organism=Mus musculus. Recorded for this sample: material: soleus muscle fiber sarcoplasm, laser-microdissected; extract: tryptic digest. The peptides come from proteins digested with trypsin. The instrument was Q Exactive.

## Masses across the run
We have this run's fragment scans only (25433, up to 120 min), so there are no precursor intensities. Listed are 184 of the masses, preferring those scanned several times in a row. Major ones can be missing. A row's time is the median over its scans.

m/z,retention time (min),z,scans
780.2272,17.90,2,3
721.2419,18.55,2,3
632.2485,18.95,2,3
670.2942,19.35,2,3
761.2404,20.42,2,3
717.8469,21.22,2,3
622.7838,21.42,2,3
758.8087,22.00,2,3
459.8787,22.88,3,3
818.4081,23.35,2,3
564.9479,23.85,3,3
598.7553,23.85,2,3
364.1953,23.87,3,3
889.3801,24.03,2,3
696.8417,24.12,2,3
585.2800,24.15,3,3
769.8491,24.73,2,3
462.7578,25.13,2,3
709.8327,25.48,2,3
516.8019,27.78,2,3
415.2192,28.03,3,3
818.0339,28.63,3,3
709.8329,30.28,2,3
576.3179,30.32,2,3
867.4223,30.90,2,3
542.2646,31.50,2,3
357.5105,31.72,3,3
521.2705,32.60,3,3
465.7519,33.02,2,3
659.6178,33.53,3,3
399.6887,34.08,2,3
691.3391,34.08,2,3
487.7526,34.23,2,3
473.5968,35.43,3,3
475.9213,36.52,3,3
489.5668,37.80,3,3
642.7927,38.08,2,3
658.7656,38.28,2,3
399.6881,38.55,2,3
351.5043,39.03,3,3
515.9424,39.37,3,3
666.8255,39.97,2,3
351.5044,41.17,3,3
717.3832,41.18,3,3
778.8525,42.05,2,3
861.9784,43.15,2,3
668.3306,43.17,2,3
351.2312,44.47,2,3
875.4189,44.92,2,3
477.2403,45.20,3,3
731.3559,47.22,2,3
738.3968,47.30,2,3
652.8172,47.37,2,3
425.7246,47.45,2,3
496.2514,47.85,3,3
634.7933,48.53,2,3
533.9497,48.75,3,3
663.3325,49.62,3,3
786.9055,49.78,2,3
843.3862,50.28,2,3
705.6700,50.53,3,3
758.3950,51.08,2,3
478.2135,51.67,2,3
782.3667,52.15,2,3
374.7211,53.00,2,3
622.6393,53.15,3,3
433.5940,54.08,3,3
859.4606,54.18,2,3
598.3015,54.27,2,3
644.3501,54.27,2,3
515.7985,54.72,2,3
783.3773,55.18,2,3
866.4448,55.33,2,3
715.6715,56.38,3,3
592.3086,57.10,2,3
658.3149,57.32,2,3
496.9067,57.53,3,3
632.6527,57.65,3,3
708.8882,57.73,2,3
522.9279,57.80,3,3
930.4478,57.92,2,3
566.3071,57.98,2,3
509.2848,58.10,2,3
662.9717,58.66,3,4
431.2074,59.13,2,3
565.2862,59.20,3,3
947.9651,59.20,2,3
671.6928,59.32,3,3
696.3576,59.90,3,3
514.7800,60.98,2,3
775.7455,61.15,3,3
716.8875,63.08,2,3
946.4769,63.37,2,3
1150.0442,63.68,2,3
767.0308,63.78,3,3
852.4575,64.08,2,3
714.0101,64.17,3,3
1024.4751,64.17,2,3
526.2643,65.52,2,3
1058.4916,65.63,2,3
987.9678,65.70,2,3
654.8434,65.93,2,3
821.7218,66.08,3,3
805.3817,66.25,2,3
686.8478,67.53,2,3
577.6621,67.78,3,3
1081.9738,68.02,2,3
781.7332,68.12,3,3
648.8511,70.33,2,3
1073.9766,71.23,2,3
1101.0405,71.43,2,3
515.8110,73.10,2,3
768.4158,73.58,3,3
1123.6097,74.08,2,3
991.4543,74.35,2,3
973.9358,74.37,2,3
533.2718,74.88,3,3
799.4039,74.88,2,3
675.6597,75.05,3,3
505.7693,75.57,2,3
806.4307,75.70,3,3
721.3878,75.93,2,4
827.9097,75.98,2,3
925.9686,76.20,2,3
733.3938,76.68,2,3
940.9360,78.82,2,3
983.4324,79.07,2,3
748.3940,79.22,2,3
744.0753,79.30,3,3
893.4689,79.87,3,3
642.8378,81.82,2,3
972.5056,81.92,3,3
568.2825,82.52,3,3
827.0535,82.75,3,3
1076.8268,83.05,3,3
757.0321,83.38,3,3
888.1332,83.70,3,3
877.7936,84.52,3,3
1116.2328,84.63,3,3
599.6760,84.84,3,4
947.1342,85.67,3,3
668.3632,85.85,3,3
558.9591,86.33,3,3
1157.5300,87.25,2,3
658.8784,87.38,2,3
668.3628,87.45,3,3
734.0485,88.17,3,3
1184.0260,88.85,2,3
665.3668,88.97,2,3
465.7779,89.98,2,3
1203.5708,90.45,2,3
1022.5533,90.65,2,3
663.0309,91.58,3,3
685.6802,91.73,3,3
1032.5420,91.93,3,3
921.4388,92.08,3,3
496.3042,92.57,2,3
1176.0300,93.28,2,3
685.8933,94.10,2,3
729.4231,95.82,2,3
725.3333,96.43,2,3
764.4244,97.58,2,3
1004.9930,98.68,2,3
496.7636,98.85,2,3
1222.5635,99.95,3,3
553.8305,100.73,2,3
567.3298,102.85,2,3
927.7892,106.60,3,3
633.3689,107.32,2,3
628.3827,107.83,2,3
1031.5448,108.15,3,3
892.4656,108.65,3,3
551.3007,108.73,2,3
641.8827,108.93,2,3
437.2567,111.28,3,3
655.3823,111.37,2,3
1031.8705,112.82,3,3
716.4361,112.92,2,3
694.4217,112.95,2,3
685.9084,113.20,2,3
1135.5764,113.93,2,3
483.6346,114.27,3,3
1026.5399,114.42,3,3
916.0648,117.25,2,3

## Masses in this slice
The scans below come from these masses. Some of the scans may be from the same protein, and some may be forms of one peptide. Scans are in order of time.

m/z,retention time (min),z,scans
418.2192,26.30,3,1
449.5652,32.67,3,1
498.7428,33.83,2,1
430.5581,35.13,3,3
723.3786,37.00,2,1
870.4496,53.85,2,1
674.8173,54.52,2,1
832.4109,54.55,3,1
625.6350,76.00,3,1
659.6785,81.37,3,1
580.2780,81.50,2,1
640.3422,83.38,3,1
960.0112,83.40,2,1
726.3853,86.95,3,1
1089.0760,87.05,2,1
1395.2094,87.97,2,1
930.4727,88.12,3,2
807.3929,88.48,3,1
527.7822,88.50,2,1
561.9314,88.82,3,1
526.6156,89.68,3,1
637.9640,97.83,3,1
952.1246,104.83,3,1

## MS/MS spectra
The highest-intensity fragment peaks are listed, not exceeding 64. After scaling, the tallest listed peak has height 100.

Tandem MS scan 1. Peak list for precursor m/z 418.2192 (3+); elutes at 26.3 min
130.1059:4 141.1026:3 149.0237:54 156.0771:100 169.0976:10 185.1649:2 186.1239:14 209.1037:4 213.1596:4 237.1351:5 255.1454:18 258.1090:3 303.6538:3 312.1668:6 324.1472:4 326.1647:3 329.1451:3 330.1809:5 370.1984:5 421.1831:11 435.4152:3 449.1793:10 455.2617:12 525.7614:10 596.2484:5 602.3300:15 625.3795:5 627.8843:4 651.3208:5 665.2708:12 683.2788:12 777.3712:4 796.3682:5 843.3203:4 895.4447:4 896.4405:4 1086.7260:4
Match: GKQEAHFSLVH - 99%
From: Myosin-7 (Myh7, Q91Z83) (or a close relative)
Interpreted peaks: y(1) (156.0771), y(2) (255.1454), y(4) (455.2617), y(5) (602.3300), y(6)++ (370.1984), b(2) (186.1239), b(6) (651.3208), b(6)++ (326.1647), y(2)-H2O (237.1351), b(2)-NH3 (169.0976), LV-CO internal (185.1649), AH internal (209.1037), LV internal (213.1596), QE internal (258.1090), QEA internal (329.1451)

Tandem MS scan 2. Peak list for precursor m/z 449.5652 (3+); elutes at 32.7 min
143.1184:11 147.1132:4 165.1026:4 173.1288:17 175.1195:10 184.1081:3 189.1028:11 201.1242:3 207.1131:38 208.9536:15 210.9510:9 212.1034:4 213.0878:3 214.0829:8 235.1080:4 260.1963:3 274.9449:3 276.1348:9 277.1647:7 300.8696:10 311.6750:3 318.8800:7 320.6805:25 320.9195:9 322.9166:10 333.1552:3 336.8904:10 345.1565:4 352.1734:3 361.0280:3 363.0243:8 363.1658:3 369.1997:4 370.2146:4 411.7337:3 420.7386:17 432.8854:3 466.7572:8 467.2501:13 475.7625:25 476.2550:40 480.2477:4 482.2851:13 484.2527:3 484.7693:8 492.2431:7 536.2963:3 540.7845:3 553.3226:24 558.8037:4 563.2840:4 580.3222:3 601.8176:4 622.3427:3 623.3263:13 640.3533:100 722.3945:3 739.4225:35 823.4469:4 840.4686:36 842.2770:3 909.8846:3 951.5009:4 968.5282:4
Match: GSSFQTVSALH(cam)R - 90%
From: Myosin-7 (Myh7, Q91Z83) (or a close relative)
Interpreted peaks: y(1) (175.1195), y(2) (369.1997), y(3) (482.2851), y(4) (553.3226), y(4)++ (277.1647), y(5) (640.3533), y(5)++ (320.6805), y(6) (739.4225), y(6)++ (370.2146), y(7) (840.4686), y(7)++ (420.7386), y(8) (968.5282), y(8)++ (484.7693), y(10)++ (601.8176), y(2)-NH3 (352.1734), y(4)-NH3 (536.2963), y(5)-H2O (622.3427), y(5)-NH3 (623.3263), y(5)-H2O++ (311.6750), y(6)-NH3 (722.3945), y(7)-NH3 (823.4469), y(7)-H2O++ (411.7337), y(8)-NH3 (951.5009), y(8)-H2O++ (475.7625), y(8)-NH3++ (476.2550), b(3)-H2O (214.0829), TV-CO internal (173.1288), TV internal (201.1242), SF-CO internal (207.1131), SF internal (235.1080), FQ internal (276.1348), SFQ-H2O internal (345.1565), SFQ internal (363.1658)

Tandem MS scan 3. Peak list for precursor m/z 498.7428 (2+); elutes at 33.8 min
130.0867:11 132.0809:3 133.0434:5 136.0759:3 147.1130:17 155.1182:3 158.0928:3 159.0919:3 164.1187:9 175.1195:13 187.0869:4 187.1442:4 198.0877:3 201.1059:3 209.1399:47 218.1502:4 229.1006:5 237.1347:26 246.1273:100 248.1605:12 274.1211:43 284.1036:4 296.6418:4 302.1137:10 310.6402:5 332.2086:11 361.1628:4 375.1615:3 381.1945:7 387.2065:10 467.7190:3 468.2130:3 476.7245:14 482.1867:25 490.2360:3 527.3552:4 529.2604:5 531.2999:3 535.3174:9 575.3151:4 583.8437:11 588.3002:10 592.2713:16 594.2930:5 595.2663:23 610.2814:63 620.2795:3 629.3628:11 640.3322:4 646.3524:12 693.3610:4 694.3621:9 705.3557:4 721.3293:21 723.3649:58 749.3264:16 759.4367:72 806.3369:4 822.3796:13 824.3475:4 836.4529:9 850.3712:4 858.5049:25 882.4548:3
Match: C(cam)IIPNETK with a sodium ion in place of a proton (+21.982 Da); the site is not settled - 45%; or C(cam)LIPNETK with a sodium ion in place of a proton (+21.982 Da) (unlocalised) - 45%
Mass alone cannot separate the I and L versions.
From: Myosin-7 (Myh7, Q91Z83) (or a close relative)
Interpreted peaks for the first candidate: y(1) (147.1130), y(2) (248.1605), y(5) (610.2814), y(6) (723.3649), y(7) (836.4529), b(2) (274.1211), b(3) (387.2065), b(6) (749.3264), b(7) (850.3712), y(1)-NH3 (130.0867), y(5)-H2O (592.2713), y(5)-H2O++ (296.6418), y(6)-H2O (705.3557), a(1) (133.0434), a(2) (246.1273), a(6) (721.3293), a(7) (822.3796)

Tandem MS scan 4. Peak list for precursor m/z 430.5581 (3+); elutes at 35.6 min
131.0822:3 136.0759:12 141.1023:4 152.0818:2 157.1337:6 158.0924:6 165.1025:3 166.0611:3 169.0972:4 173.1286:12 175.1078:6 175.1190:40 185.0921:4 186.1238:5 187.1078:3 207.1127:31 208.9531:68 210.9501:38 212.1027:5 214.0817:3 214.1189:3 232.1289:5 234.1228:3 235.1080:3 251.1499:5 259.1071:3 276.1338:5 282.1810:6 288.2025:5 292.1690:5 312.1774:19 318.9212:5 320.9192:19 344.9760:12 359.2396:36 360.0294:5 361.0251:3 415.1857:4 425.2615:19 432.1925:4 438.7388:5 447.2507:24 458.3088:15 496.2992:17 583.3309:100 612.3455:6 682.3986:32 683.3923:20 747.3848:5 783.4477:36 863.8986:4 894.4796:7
Relative to scan 2, this peptide measures about 57.02 Da lighter. Recurring here: scan 2's y(1). Moved by the same mass, divided by the ion's charge: scan 2's y(2) to 312.1774, y(3) to 425.2615, y(4) to 496.2992, y(5) to 583.3309, y(5)++ to 292.1690.
Match: GSSFQTVSALHR - 99%
From: Myosin-7 (Myh7, Q91Z83) (or a close relative)
Interpreted peaks: y(1) (175.1190), y(2) (312.1774), y(3) (425.2615), y(4) (496.2992), y(5) (583.3309), y(5)++ (292.1690), y(6) (682.3986), y(7) (783.4477), y(1)-NH3 (158.0924), y(8)-NH3 (894.4796), y(8)-H2O++ (447.2507), b(3)-H2O (214.0817), VS-H2O internal (169.0972), VS internal (187.1078), SF-CO internal (207.1127), SF internal (235.1080), LH internal (251.1499), FQ internal (276.1338)

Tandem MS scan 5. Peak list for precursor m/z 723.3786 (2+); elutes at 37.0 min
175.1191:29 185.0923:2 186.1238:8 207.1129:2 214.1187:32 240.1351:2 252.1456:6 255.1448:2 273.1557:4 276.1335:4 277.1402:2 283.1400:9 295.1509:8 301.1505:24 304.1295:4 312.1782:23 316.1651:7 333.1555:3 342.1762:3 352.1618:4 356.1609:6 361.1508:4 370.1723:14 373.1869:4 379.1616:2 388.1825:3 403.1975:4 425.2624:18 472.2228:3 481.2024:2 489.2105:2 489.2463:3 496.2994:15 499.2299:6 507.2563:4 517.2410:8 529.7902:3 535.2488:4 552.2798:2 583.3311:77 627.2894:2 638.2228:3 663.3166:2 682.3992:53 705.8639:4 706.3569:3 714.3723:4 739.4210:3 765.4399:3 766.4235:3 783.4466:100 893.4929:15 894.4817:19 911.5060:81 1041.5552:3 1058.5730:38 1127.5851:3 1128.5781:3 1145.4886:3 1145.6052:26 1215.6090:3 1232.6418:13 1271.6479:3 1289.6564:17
Relative to scan 4, the neutral mass is about 156.09 Da heavier. Shared peaks include that scan's y(1), y(2), y(3), y(4), y(5), y(6) and y(7).
Match: K(fo)GSSFQTVSALHR - 85%; or (fo)-KGSSFQTVSALHR - 5%
Same sequence; the site is what is uncertain.
From: Myosin-7 (Myh7, Q91Z83) (or a close relative)
Interpreted peaks for the first candidate: y(1) (175.1191), y(2) (312.1782), y(3) (425.2624), y(4) (496.2994), y(5) (583.3311), y(6) (682.3992), y(7) (783.4466), y(8) (911.5060), y(9) (1058.5730), y(9)++ (529.7902), y(10) (1145.6052), y(11) (1232.6418), y(12) (1289.6564), b(2) (214.1187), b(3) (301.1505), b(4) (388.1825), b(5) (535.2488), b(12) (1271.6479), y(2)-NH3 (295.1509), y(7)-H2O (765.4399), y(7)-NH3 (766.4235), y(8)-H2O (893.4929), y(8)-NH3 (894.4817), y(9)-NH3 (1041.5552), y(10)-H2O (1127.5851), y(10)-NH3 (1128.5781), y(11)-NH3 (1215.6090), b(3)-H2O (283.1400), b(4)-H2O (370.1723), b(5)-H2O (517.2410), a(2) (186.1238), a(3) (273.1557), a(5) (507.2563), p-H2O++ (714.3723), FQ internal (276.1335), GSSF internal (379.1616)

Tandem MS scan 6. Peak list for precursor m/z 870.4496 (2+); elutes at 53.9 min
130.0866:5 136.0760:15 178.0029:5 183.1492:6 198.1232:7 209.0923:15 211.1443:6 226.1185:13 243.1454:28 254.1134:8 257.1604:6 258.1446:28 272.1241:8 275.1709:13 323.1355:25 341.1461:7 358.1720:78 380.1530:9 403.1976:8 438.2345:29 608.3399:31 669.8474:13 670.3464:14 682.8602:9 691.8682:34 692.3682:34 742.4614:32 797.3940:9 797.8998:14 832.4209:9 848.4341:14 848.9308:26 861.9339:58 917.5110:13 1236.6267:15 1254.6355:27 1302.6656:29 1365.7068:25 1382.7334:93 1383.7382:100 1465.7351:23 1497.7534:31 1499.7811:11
Match: NKDPLNETVVGLYQK with a sodium ion in place of a proton (+21.982 Da); the site is not settled - 40%; or anything else - 60%
From: Myosin-7 (Myh7, Q91Z83) (or a close relative), if the peptide is right
Interpreted peaks: y(2) (275.1709), y(3) (438.2345), y(5) (608.3399), y(12) (1382.7334), y(12)++ (691.8682), y(13) (1497.7534), b(2) (243.1454), b(3) (358.1720), b(12) (1302.6656), b(13) (1465.7351), b(14)++ (797.3940), y(1)-NH3 (130.0866), y(2)-H2O (257.1604), y(2)-NH3 (258.1446), y(12)-NH3 (1365.7068), y(12)-H2O++ (682.8602), b(2)-NH3 (226.1185), b(3)-NH3 (341.1461), p-NH3++ (861.9339), PL-CO internal (183.1492), PL internal (211.1443), imm(Y) (136.0760), y(12)++ iso1 (692.3682), b(14)++ iso1 (797.8998), y(12) iso1 (1383.7382)

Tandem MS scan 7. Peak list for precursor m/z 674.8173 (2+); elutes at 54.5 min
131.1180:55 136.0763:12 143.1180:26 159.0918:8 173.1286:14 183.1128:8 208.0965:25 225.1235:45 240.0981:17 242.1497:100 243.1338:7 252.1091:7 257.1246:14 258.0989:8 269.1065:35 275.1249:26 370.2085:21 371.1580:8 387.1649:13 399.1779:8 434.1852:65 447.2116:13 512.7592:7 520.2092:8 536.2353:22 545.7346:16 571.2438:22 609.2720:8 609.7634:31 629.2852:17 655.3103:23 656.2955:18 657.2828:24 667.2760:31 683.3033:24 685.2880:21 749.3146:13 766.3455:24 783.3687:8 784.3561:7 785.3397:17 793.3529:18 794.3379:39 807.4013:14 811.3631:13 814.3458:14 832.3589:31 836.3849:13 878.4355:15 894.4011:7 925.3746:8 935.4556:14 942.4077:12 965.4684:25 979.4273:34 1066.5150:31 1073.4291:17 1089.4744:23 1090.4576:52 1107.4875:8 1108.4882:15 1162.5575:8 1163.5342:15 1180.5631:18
Match: LQQFFNHHMF - 99%
From: Myosin-7 (Myh7, Q91Z83) (or a close relative)
Interpreted peaks: y(3) (434.1852), y(4) (571.2438), y(5) (685.2880), y(6) (832.3589), y(7) (979.4273), y(8) (1107.4875), b(2) (242.1497), b(3) (370.2085), y(8)-NH3 (1090.4576), y(8)-NH3++ (545.7346), y(9)-NH3++ (609.7634), b(2)-NH3 (225.1235), FNH internal (399.1779), NHHM internal (520.2092), FNHH internal (536.2353)

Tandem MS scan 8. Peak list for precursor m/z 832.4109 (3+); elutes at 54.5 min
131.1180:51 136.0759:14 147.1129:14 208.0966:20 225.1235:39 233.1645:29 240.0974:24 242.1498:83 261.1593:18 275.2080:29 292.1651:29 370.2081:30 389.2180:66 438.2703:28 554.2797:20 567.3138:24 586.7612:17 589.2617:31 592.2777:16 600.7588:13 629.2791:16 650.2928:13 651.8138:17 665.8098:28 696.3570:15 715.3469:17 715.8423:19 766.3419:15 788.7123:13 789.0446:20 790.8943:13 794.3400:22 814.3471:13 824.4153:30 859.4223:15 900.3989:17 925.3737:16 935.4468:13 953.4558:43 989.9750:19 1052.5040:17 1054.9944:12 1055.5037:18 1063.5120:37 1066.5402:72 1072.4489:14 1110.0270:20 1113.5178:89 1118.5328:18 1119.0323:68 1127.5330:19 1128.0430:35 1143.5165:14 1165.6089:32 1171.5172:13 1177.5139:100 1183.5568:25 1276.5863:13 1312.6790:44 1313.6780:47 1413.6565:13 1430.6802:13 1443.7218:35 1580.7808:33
Relative to scan 7, the neutral mass is about 1146.59 Da heavier. Recurring here: that scan's b(2) and b(3). Shifted by that mass: that scan's y(3) to 1580.7808 (y(12) here).
Match: LQQFFNHHMFVLEQEEYKK - 99%
From: Myosin-7 (Myh7, Q91Z83) (or a close relative)
Interpreted peaks: y(1) (147.1129), y(2) (275.2080), y(3) (438.2703), y(4) (567.3138), y(5) (696.3570), y(6) (824.4153), y(7) (953.4558), y(8) (1066.5402), y(9) (1165.6089), y(10) (1312.6790), y(11) (1443.7218), y(12) (1580.7808), y(12)++ (790.8943), y(13)++ (859.4223), y(15)++ (989.9750), y(16)++ (1063.5120), y(17)++ (1127.5330), b(2) (242.1498), b(3) (370.2081), b(8) (1052.5040), b(9) (1183.5568), b(9)++ (592.2777), b(10)++ (665.8098), b(11)++ (715.3469), y(7)-H2O (935.4468), y(16)-NH3++ (1054.9944), y(17)-H2O++ (1118.5328), y(17)-NH3++ (1119.0323), b(2)-NH3 (225.1235), YK internal (292.1651), imm(Y) (136.0759), b(11)++ iso1 (715.8423), y(16)-NH3++ iso1 (1055.5037), y(17)++ iso1 (1128.0430), y(10) iso1 (1313.6780)

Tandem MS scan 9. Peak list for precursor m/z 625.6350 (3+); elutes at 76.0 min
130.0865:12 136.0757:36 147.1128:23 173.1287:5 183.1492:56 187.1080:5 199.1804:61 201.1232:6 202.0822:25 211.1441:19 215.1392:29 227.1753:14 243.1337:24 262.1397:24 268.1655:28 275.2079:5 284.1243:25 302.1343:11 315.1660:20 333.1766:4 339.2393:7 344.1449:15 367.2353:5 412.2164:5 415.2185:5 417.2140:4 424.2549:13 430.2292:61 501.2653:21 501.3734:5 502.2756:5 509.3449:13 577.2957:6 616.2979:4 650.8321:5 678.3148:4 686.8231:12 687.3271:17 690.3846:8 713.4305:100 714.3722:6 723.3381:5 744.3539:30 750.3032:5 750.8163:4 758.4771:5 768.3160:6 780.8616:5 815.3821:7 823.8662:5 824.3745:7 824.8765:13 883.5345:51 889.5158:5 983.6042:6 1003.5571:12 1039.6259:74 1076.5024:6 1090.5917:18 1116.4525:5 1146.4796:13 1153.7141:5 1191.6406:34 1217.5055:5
Match: no peptide assigned

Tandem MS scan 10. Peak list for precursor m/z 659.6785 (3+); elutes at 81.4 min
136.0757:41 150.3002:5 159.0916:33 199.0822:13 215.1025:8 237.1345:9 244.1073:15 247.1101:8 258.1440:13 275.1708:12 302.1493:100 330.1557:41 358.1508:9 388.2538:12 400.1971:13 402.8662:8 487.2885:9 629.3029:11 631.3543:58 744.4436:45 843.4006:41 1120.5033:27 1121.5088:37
Match: VHYAGTVDYNILGWLQK - 99%
From: Myosin-7 (Myh7, Q91Z83)
Interpreted peaks: y(2) (275.1708), y(3) (388.2538), y(5) (631.3543), y(6) (744.4436), b(2) (237.1345), b(3) (400.1971), b(6) (629.3029), b(8) (843.4006), b(10) (1120.5033), y(2)-NH3 (258.1440), VD internal (215.1025), GW internal (244.1073), imm(Y) (136.0757), imm(W) (159.0916)

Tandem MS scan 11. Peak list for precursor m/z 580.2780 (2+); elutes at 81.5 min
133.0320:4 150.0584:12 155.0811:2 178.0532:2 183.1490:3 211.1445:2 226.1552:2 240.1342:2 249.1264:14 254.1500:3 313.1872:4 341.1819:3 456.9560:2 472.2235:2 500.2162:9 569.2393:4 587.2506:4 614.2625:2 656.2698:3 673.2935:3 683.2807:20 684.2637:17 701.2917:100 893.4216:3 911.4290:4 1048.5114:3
Match: SPGVMDNPLVM - 99%
From: Myosin-7 (Myh7, Q91Z83)
Interpreted peaks: y(1) (150.0584), y(2) (249.1264), b(4) (341.1819), b(5) (472.2235), b(6) (587.2506), b(7) (701.2917), b(9) (911.4290), b(6)-H2O (569.2393), b(7)-H2O (683.2807), b(7)-NH3 (684.2637), b(9)-H2O (893.4216), a(4) (313.1872), a(7) (673.2935), PG internal (155.0811), PL-CO internal (183.1490), PL internal (211.1445), PGV internal (254.1500), PGVMD internal (500.2162), PGVMDN internal (614.2625)

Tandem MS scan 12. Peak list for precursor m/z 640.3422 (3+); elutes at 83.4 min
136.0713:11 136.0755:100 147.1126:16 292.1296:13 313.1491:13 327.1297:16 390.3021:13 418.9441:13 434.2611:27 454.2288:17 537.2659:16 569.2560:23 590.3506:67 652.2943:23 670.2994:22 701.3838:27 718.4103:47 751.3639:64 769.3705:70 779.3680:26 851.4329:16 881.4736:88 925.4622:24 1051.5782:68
Match: DPLNETVVGLYQK(fo)SSLK - 90%
From: Myosin-7 (Myh7, Q91Z83) (or a close relative)
Interpreted peaks: y(1) (147.1126), y(4) (434.2611), y(5) (590.3506), y(6) (718.4103), y(7) (881.4736), y(9) (1051.5782), b(5) (569.2560), b(6) (670.2994), b(7) (769.3705), b(9) (925.4622), y(6)-NH3 (701.3838), b(6)-H2O (652.2943), b(7)-H2O (751.3639), YQ internal (292.1296), PLNE internal (454.2288), imm(Y) (136.0755)

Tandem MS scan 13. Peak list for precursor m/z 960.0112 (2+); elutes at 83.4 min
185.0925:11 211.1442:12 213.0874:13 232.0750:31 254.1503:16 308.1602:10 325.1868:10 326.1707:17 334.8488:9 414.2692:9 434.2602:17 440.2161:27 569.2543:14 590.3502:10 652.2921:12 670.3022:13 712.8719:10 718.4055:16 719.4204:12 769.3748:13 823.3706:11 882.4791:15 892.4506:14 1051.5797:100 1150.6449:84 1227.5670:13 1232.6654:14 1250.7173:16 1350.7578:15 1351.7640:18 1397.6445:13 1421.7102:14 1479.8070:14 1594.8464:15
The same neutral mass as scan 12, at another charge and at about the same time. Shared peaks include scan 12's b(5), b(6), b(7), y(4), y(5), y(6) and y(9).
Match: DPLNETVVGLYQK(fo)SSLK - 90%
From: Myosin-7 (Myh7, Q91Z83) (or a close relative)
Interpreted peaks: y(4) (434.2602), y(5) (590.3502), y(6) (718.4055), y(9) (1051.5797), y(10) (1150.6449), y(12) (1350.7578), y(13) (1479.8070), b(2) (213.0874), b(3) (326.1707), b(4) (440.2161), b(5) (569.2543), b(6) (670.3022), b(7) (769.3748), b(3)-H2O (308.1602), b(6)-H2O (652.2921), a(2) (185.0925), PL internal (211.1442), PLN internal (325.1868), y(12) iso1 (1351.7640)

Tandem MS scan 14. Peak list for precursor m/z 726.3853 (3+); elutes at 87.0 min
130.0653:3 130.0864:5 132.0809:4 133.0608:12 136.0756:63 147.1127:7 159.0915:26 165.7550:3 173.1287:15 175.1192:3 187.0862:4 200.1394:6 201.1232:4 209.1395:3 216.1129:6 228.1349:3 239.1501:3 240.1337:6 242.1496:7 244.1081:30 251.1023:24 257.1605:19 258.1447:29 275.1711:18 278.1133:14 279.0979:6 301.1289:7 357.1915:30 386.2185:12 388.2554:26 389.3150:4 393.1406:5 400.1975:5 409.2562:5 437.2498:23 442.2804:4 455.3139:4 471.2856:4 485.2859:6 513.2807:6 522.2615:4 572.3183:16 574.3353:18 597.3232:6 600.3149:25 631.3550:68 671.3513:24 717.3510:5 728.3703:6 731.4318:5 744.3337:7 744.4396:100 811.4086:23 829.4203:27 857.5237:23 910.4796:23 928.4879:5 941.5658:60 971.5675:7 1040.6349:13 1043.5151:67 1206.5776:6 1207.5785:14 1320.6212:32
Relative to scan 10, this peptide measures about 200.12 Da heavier. The peaks in common include scan 10's y(2), y(3), y(5) and y(6). Shifted by that mass: scan 10's b(2) to 437.2498 (b(4) here), b(3) to 600.3149 (b(5) here), b(6) to 829.4203 (b(8) here), b(8) to 1043.5151 (b(10) here), b(10) to 1320.6212 (b(12) here).
Match: SLVHYAGTVDYNILGWLQK - 99%
From: Myosin-7 (Myh7, Q91Z83)
Interpreted peaks: y(1) (147.1127), y(2) (275.1711), y(3) (388.2554), y(4) (574.3353), y(5) (631.3550), y(6) (744.4396), y(7) (857.5237), y(8) (971.5675), b(2) (201.1232), b(4) (437.2498), b(5) (600.3149), b(6) (671.3513), b(7) (728.3703), b(8) (829.4203), b(9) (928.4879), b(10) (1043.5151), b(10)++ (522.2615), b(11) (1206.5776), b(12) (1320.6212), b(13)++ (717.3510), y(1)-NH3 (130.0864), y(2)-H2O (257.1605), y(2)-NH3 (258.1447), b(8)-H2O (811.4086), b(9)-H2O (910.4796), a(2) (173.1287), a(4) (409.2562), a(5) (572.3183), NI-CO internal (200.1394), GW-CO internal (216.1129), NI internal (228.1349), LQ internal (242.1496), GW internal (244.1081), DY-CO internal (251.1023), YN internal (278.1133), DY internal (279.0979), HY internal (301.1289), LGW internal (357.1915), DYN internal (393.1406), VHY internal (400.1975), LVHY internal (513.2807), imm(Y) (136.0756), imm(W) (159.0915)

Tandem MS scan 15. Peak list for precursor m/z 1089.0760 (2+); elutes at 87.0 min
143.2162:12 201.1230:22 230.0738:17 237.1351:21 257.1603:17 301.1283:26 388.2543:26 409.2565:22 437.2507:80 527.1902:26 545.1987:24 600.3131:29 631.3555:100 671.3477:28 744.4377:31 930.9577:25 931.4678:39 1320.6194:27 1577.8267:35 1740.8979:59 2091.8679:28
Same neutral mass as scan 14, in a different charge state and at about the same time. The peaks in common include that scan's b(2), b(4), b(5), b(6), b(12), y(3), y(5) and y(6).
Match: SLVHYAGTVDYNILGWLQK - 90%
From: Myosin-7 (Myh7, Q91Z83)
Interpreted peaks: y(3) (388.2543), y(5) (631.3555), y(6) (744.4377), y(14) (1577.8267), y(15) (1740.8979), b(2) (201.1230), b(4) (437.2507), b(5) (600.3131), b(6) (671.3477), b(12) (1320.6194), y(2)-H2O (257.1603), y(16)-NH3++ (930.9577), a(4) (409.2565), VH internal (237.1351), HY internal (301.1283), y(16)-NH3++ iso1 (931.4678)

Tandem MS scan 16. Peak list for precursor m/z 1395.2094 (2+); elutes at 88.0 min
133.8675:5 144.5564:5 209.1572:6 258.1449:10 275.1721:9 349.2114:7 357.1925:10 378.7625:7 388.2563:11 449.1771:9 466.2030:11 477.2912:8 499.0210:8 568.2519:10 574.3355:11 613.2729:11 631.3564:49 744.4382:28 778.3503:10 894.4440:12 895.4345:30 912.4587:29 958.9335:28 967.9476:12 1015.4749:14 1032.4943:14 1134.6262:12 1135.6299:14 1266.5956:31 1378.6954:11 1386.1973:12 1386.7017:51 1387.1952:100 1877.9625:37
Relative to scan 15, the neutral mass is about 612.27 Da heavier. The peaks in common include scan 15's y(3), y(5) and y(6).
Match: QEAHFSLVHYAGTVDYNILGWLQK - 90%
From: Myosin-7 (Myh7, Q91Z83)
Interpreted peaks: y(2) (275.1721), y(3) (388.2563), y(4) (574.3355), y(5) (631.3564), y(6) (744.4382), y(9) (1134.6262), y(16) (1877.9625), b(4) (466.2030), b(5) (613.2729), b(8) (912.4587), y(2)-NH3 (258.1449), b(4)-NH3 (449.1771), b(8)-H2O (894.4440), b(8)-NH3 (895.4345), b(9)-NH3 (1032.4943), b(11)-NH3 (1266.5956), p-H2O++ (1386.1973), p-NH3++ (1386.7017), LGW internal (357.1925), y(9) iso1 (1135.6299), p-NH3++ iso1 (1387.1952)

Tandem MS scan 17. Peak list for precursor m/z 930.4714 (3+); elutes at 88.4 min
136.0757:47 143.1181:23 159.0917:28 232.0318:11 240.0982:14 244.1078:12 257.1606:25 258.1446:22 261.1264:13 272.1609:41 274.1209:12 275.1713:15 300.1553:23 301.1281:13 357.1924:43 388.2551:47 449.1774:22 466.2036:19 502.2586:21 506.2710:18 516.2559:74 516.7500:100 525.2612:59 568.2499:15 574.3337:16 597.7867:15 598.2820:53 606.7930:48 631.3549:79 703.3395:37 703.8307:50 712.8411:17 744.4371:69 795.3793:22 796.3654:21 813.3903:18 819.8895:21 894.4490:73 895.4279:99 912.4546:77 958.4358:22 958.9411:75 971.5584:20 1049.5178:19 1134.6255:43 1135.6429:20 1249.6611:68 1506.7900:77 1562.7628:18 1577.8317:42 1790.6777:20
Same neutral mass as scan 16, at another charge and at about the same time. The peaks in common include that scan's b(4), b(8), y(2), y(3), y(4), y(5), y(6) and y(9).
Match: QEAHFSLVHYAGTVDYNILGWLQK - 99%
From: Myosin-7 (Myh7, Q91Z83)
Interpreted peaks: y(2) (275.1713), y(3) (388.2551), y(4) (574.3337), y(5) (631.3549), y(6) (744.4371), y(8) (971.5584), y(9) (1134.6255), y(10) (1249.6611), y(13) (1506.7900), y(14) (1577.8317), b(4) (466.2036), b(7) (813.3903), b(8) (912.4546), b(9) (1049.5178), b(9)++ (525.2612), b(10)++ (606.7930), y(2)-H2O (257.1606), y(2)-NH3 (258.1446), b(2)-H2O (240.0982), b(4)-NH3 (449.1774), b(7)-H2O (795.3793), b(7)-NH3 (796.3654), b(8)-H2O (894.4490), b(8)-NH3 (895.4279), b(9)-H2O++ (516.2559), b(9)-NH3++ (516.7500), b(10)-H2O++ (597.7867), b(10)-NH3++ (598.2820), b(17)-NH3++ (958.4358), GW internal (244.1078), HY internal (301.1281), LGW internal (357.1924), imm(Y) (136.0757), imm(W) (159.0917)

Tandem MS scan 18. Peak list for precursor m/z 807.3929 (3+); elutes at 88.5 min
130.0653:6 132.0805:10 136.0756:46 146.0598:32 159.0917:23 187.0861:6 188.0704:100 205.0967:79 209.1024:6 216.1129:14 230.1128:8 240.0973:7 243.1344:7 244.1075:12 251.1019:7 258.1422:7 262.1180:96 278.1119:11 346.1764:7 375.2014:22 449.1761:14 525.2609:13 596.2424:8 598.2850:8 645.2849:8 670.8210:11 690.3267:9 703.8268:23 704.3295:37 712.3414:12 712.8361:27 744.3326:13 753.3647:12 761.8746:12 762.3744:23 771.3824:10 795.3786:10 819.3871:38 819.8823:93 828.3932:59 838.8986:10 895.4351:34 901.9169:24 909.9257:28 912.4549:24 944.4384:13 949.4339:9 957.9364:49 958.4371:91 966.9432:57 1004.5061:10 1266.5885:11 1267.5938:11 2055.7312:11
Against scan 17, the neutral mass is about 369.24 Da lighter. Shared peaks include scan 17's b(8) and b(9)++. Moved by the same mass: that scan's y(4) to 205.0967 (y(1) here), y(5) to 262.1180 (y(2) here), y(6) to 375.2014 (y(3) here).
Match: QEAHFSLVHYAGTVDYNILGW - 90%
From: Myosin-7 (Myh7, Q91Z83)
Interpreted peaks: y(1) (205.0967), y(2) (262.1180), y(3) (375.2014), b(8) (912.4549), b(9)++ (525.2609), b(12)++ (670.8210), b(15)++ (828.3932), b(16)++ (909.9257), b(17)++ (966.9432), y(1)-H2O (187.0861), y(2)-H2O (244.1075), b(2)-H2O (240.0973), b(4)-NH3 (449.1761), b(5)-NH3 (596.2424), b(7)-H2O (795.3786), b(8)-NH3 (895.4351), b(10)-NH3++ (598.2850), b(11)-NH3 (1266.5885), b(13)-H2O++ (712.3414), b(13)-NH3++ (712.8361), b(14)-H2O++ (761.8746), b(15)-H2O++ (819.3871), b(15)-NH3++ (819.8823), b(17)-H2O++ (957.9364), b(17)-NH3++ (958.4371), a(2) (230.1128), AH internal (209.1024), GTV internal (258.1422), YN internal (278.1119), imm(Y) (136.0756), imm(W) (159.0917), b(11)-NH3 iso1 (1267.5938)

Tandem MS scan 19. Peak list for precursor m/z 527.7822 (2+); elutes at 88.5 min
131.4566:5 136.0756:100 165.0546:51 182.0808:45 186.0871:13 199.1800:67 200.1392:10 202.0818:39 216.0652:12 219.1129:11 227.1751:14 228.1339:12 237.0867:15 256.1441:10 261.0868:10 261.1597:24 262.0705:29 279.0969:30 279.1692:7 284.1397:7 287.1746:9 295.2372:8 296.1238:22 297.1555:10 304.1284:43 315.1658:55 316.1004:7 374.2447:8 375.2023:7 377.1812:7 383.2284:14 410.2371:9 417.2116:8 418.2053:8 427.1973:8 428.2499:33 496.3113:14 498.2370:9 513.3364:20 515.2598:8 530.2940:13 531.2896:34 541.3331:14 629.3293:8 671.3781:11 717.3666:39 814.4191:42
Match: LLSNLFANY - 99%
From: Myosin-7 (Myh7, Q91Z83)
Interpreted peaks: y(1) (182.0808), y(2) (296.1238), b(2) (227.1751), b(4) (428.2499), b(5) (541.3331), y(2)-NH3 (279.0969), b(4)-H2O (410.2371), b(6)-NH3 (671.3781), a(2) (199.1800), a(5) (513.3364), LSN-H2O internal (297.1555), LSN internal (315.1658), NLF internal (375.2023), imm(Y) (136.0756)

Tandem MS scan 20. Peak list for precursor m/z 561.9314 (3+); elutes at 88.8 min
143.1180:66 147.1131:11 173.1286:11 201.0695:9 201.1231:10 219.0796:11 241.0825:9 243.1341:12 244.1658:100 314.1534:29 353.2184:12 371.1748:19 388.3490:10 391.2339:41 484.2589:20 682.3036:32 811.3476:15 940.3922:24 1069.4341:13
Match: GIMSILEEEC(cam)MFPK - 99%
From: Myosin-7 (Myh7, Q91Z83) (or a close relative)
Interpreted peaks: y(1) (147.1131), y(2) (244.1658), y(3) (391.2339), y(5) (682.3036), y(6) (811.3476), y(7) (940.3922), y(8) (1069.4341), b(4)-H2O (371.1748), b(5)-H2O (484.2589), a(2) (143.1180), SI-CO internal (173.1286), MS-H2O internal (201.0695), SI internal (201.1231), MS internal (219.0796), LE internal (243.1341)

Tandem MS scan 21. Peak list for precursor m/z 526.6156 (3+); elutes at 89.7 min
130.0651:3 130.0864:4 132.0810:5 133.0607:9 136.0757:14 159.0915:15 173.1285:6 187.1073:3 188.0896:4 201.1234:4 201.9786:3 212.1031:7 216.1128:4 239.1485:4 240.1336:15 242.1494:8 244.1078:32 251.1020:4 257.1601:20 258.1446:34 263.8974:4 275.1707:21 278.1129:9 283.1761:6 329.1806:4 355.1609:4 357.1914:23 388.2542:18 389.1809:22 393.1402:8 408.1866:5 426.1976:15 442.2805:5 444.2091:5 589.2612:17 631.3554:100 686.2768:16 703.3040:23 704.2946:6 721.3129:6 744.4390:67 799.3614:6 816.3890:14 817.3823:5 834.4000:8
Against scan 10, this peptide measures about 399.19 Da lighter. The peaks in common include scan 10's y(2), y(3), y(5) and y(6). Shifted by that mass: scan 10's b(8) to 444.2091 (b(5) here), b(10) to 721.3129 (b(7) here).
Match: AGTVDYNILGWLQK - 99%
From: Myosin-7 (Myh7, Q91Z83)
Interpreted peaks: y(2) (275.1707), y(3) (388.2542), y(5) (631.3554), y(6) (744.4390), b(4) (329.1806), b(5) (444.2091), b(7) (721.3129), b(8) (834.4000), y(1)-NH3 (130.0864), y(2)-H2O (257.1601), y(2)-NH3 (258.1446), b(3)-H2O (212.1031), b(5)-H2O (426.1976), b(6)-H2O (589.2612), b(7)-H2O (703.3040), b(8)-H2O (816.3890), TV-CO internal (173.1285), TV internal (201.1234), GW-CO internal (216.1128), LQ internal (242.1494), GW internal (244.1078), YN internal (278.1129), LGW internal (357.1914), DYN internal (393.1402), imm(Y) (136.0757), imm(W) (159.0915)

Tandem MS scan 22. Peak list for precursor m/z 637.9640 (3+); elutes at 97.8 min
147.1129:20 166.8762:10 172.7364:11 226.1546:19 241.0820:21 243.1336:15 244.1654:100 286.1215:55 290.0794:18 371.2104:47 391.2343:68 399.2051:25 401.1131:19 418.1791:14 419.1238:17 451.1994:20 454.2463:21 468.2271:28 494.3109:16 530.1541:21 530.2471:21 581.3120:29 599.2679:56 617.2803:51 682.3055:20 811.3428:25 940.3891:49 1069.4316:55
Against scan 20, the neutral mass is about 228.10 Da heavier. Shared peaks include that scan's y(1), y(2), y(3), y(5), y(6), y(7) and y(8).
Match: PMGIMSILEEEC(cam)MFPK - 99%
From: Myosin-7 (Myh7, Q91Z83) (or a close relative)
Interpreted peaks: y(1) (147.1129), y(2) (244.1654), y(3) (391.2343), y(5) (682.3055), y(6) (811.3428), y(7) (940.3891), y(8) (1069.4316), b(3) (286.1215), b(4) (399.2051), b(5) (530.2471), b(6) (617.2803), y(2)-H2O (226.1546), b(6)-H2O (599.2679), a(4) (371.2104), LE internal (243.1336), EC(cam) internal (290.0794), EEC(cam)-H2O internal (401.1131), EEC(cam) internal (419.1238)

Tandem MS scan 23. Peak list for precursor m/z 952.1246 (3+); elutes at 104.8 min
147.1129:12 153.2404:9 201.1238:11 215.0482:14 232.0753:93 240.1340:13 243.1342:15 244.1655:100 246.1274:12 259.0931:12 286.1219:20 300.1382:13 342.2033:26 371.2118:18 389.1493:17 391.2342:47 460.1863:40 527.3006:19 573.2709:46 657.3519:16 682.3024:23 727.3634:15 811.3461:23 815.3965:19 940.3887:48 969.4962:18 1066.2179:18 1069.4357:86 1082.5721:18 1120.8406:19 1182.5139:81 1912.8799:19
Against scan 22, the neutral mass is about 942.48 Da heavier. Recurring here: that scan's y(1), y(2), y(3), y(5), y(6), y(7) and y(8).
Match: AC(cam)IDLIEKPMGIMSILEEEC(cam)MFPK - 99%
From: Myosin-7 (Myh7, Q91Z83) (or a close relative)
Interpreted peaks: y(1) (147.1129), y(2) (244.1655), y(3) (391.2342), y(5) (682.3024), y(6) (811.3461), y(7) (940.3887), y(8) (1069.4357), y(9) (1182.5139), b(2) (232.0753), b(4) (460.1863), b(5) (573.2709), b(7) (815.3965), SI internal (201.1238), IE internal (243.1342), EE internal (259.0931), PMG internal (286.1219), IDL internal (342.2033), C(cam)ID internal (389.1493)

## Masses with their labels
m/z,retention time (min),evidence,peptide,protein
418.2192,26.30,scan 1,GKQEAHFSLVH,Myh7 (or a close relative)
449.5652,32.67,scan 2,GSSFQTVSALH(cam)R,Myh7 (or a close relative)
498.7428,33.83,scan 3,C(cam)IIPNETK with a sodium ion in place of a proton (+21.982 Da); the site is not settled (I or L uncertain),Myh7 (or a close relative)
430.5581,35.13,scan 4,GSSFQTVSALHR,Myh7 (or a close relative)
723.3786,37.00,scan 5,K(fo)GSSFQTVSALHR (site uncertain),Myh7 (or a close relative)
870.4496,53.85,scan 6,"NKDPLNETVVGLYQK and a sodium ion in place of a proton (+21.982 Da), position not fixed by the fragments (only a guess)","Myh7 (or a close relative), if the peptide is right"
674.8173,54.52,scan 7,LQQFFNHHMF,Myh7 (or a close relative)
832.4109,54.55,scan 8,LQQFFNHHMFVLEQEEYKK,Myh7 (or a close relative)
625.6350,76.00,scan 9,unknown,-
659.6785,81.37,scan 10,VHYAGTVDYNILGWLQK,Myh7
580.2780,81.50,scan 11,SPGVMDNPLVM,Myh7
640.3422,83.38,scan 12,DPLNETVVGLYQK(fo)SSLK,Myh7 (or a close relative)
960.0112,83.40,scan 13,DPLNETVVGLYQK(fo)SSLK,Myh7 (or a close relative)
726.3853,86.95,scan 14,SLVHYAGTVDYNILGWLQK,Myh7
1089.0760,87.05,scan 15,SLVHYAGTVDYNILGWLQK,Myh7
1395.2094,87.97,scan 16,QEAHFSLVHYAGTVDYNILGWLQK,Myh7
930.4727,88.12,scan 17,QEAHFSLVHYAGTVDYNILGWLQK,Myh7
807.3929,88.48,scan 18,QEAHFSLVHYAGTVDYNILGW,Myh7
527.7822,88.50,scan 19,LLSNLFANY,Myh7
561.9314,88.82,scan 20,GIMSILEEEC(cam)MFPK,Myh7 (or a close relative)
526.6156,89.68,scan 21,AGTVDYNILGWLQK,Myh7
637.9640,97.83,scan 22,PMGIMSILEEEC(cam)MFPK,Myh7 (or a close relative)
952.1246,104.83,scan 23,AC(cam)IDLIEKPMGIMSILEEEC(cam)MFPK,Myh7 (or a close relative)

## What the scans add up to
- Scans 1, 2, 3, 4, 5, 7, 8, 10, 11, 12, 13, 14, 15, 16, 17, 18, 19, 20, 21, 22 and 23: 17 peptides of Myosin-7 (Myh7, Q91Z83). These scans cover residues 485-503, 519-542, 571-596, 599-624, 640-652 and 672-690 of its 1935 residues. 10 of the peptides could also come from a close relative. Scan 6 may belong here too.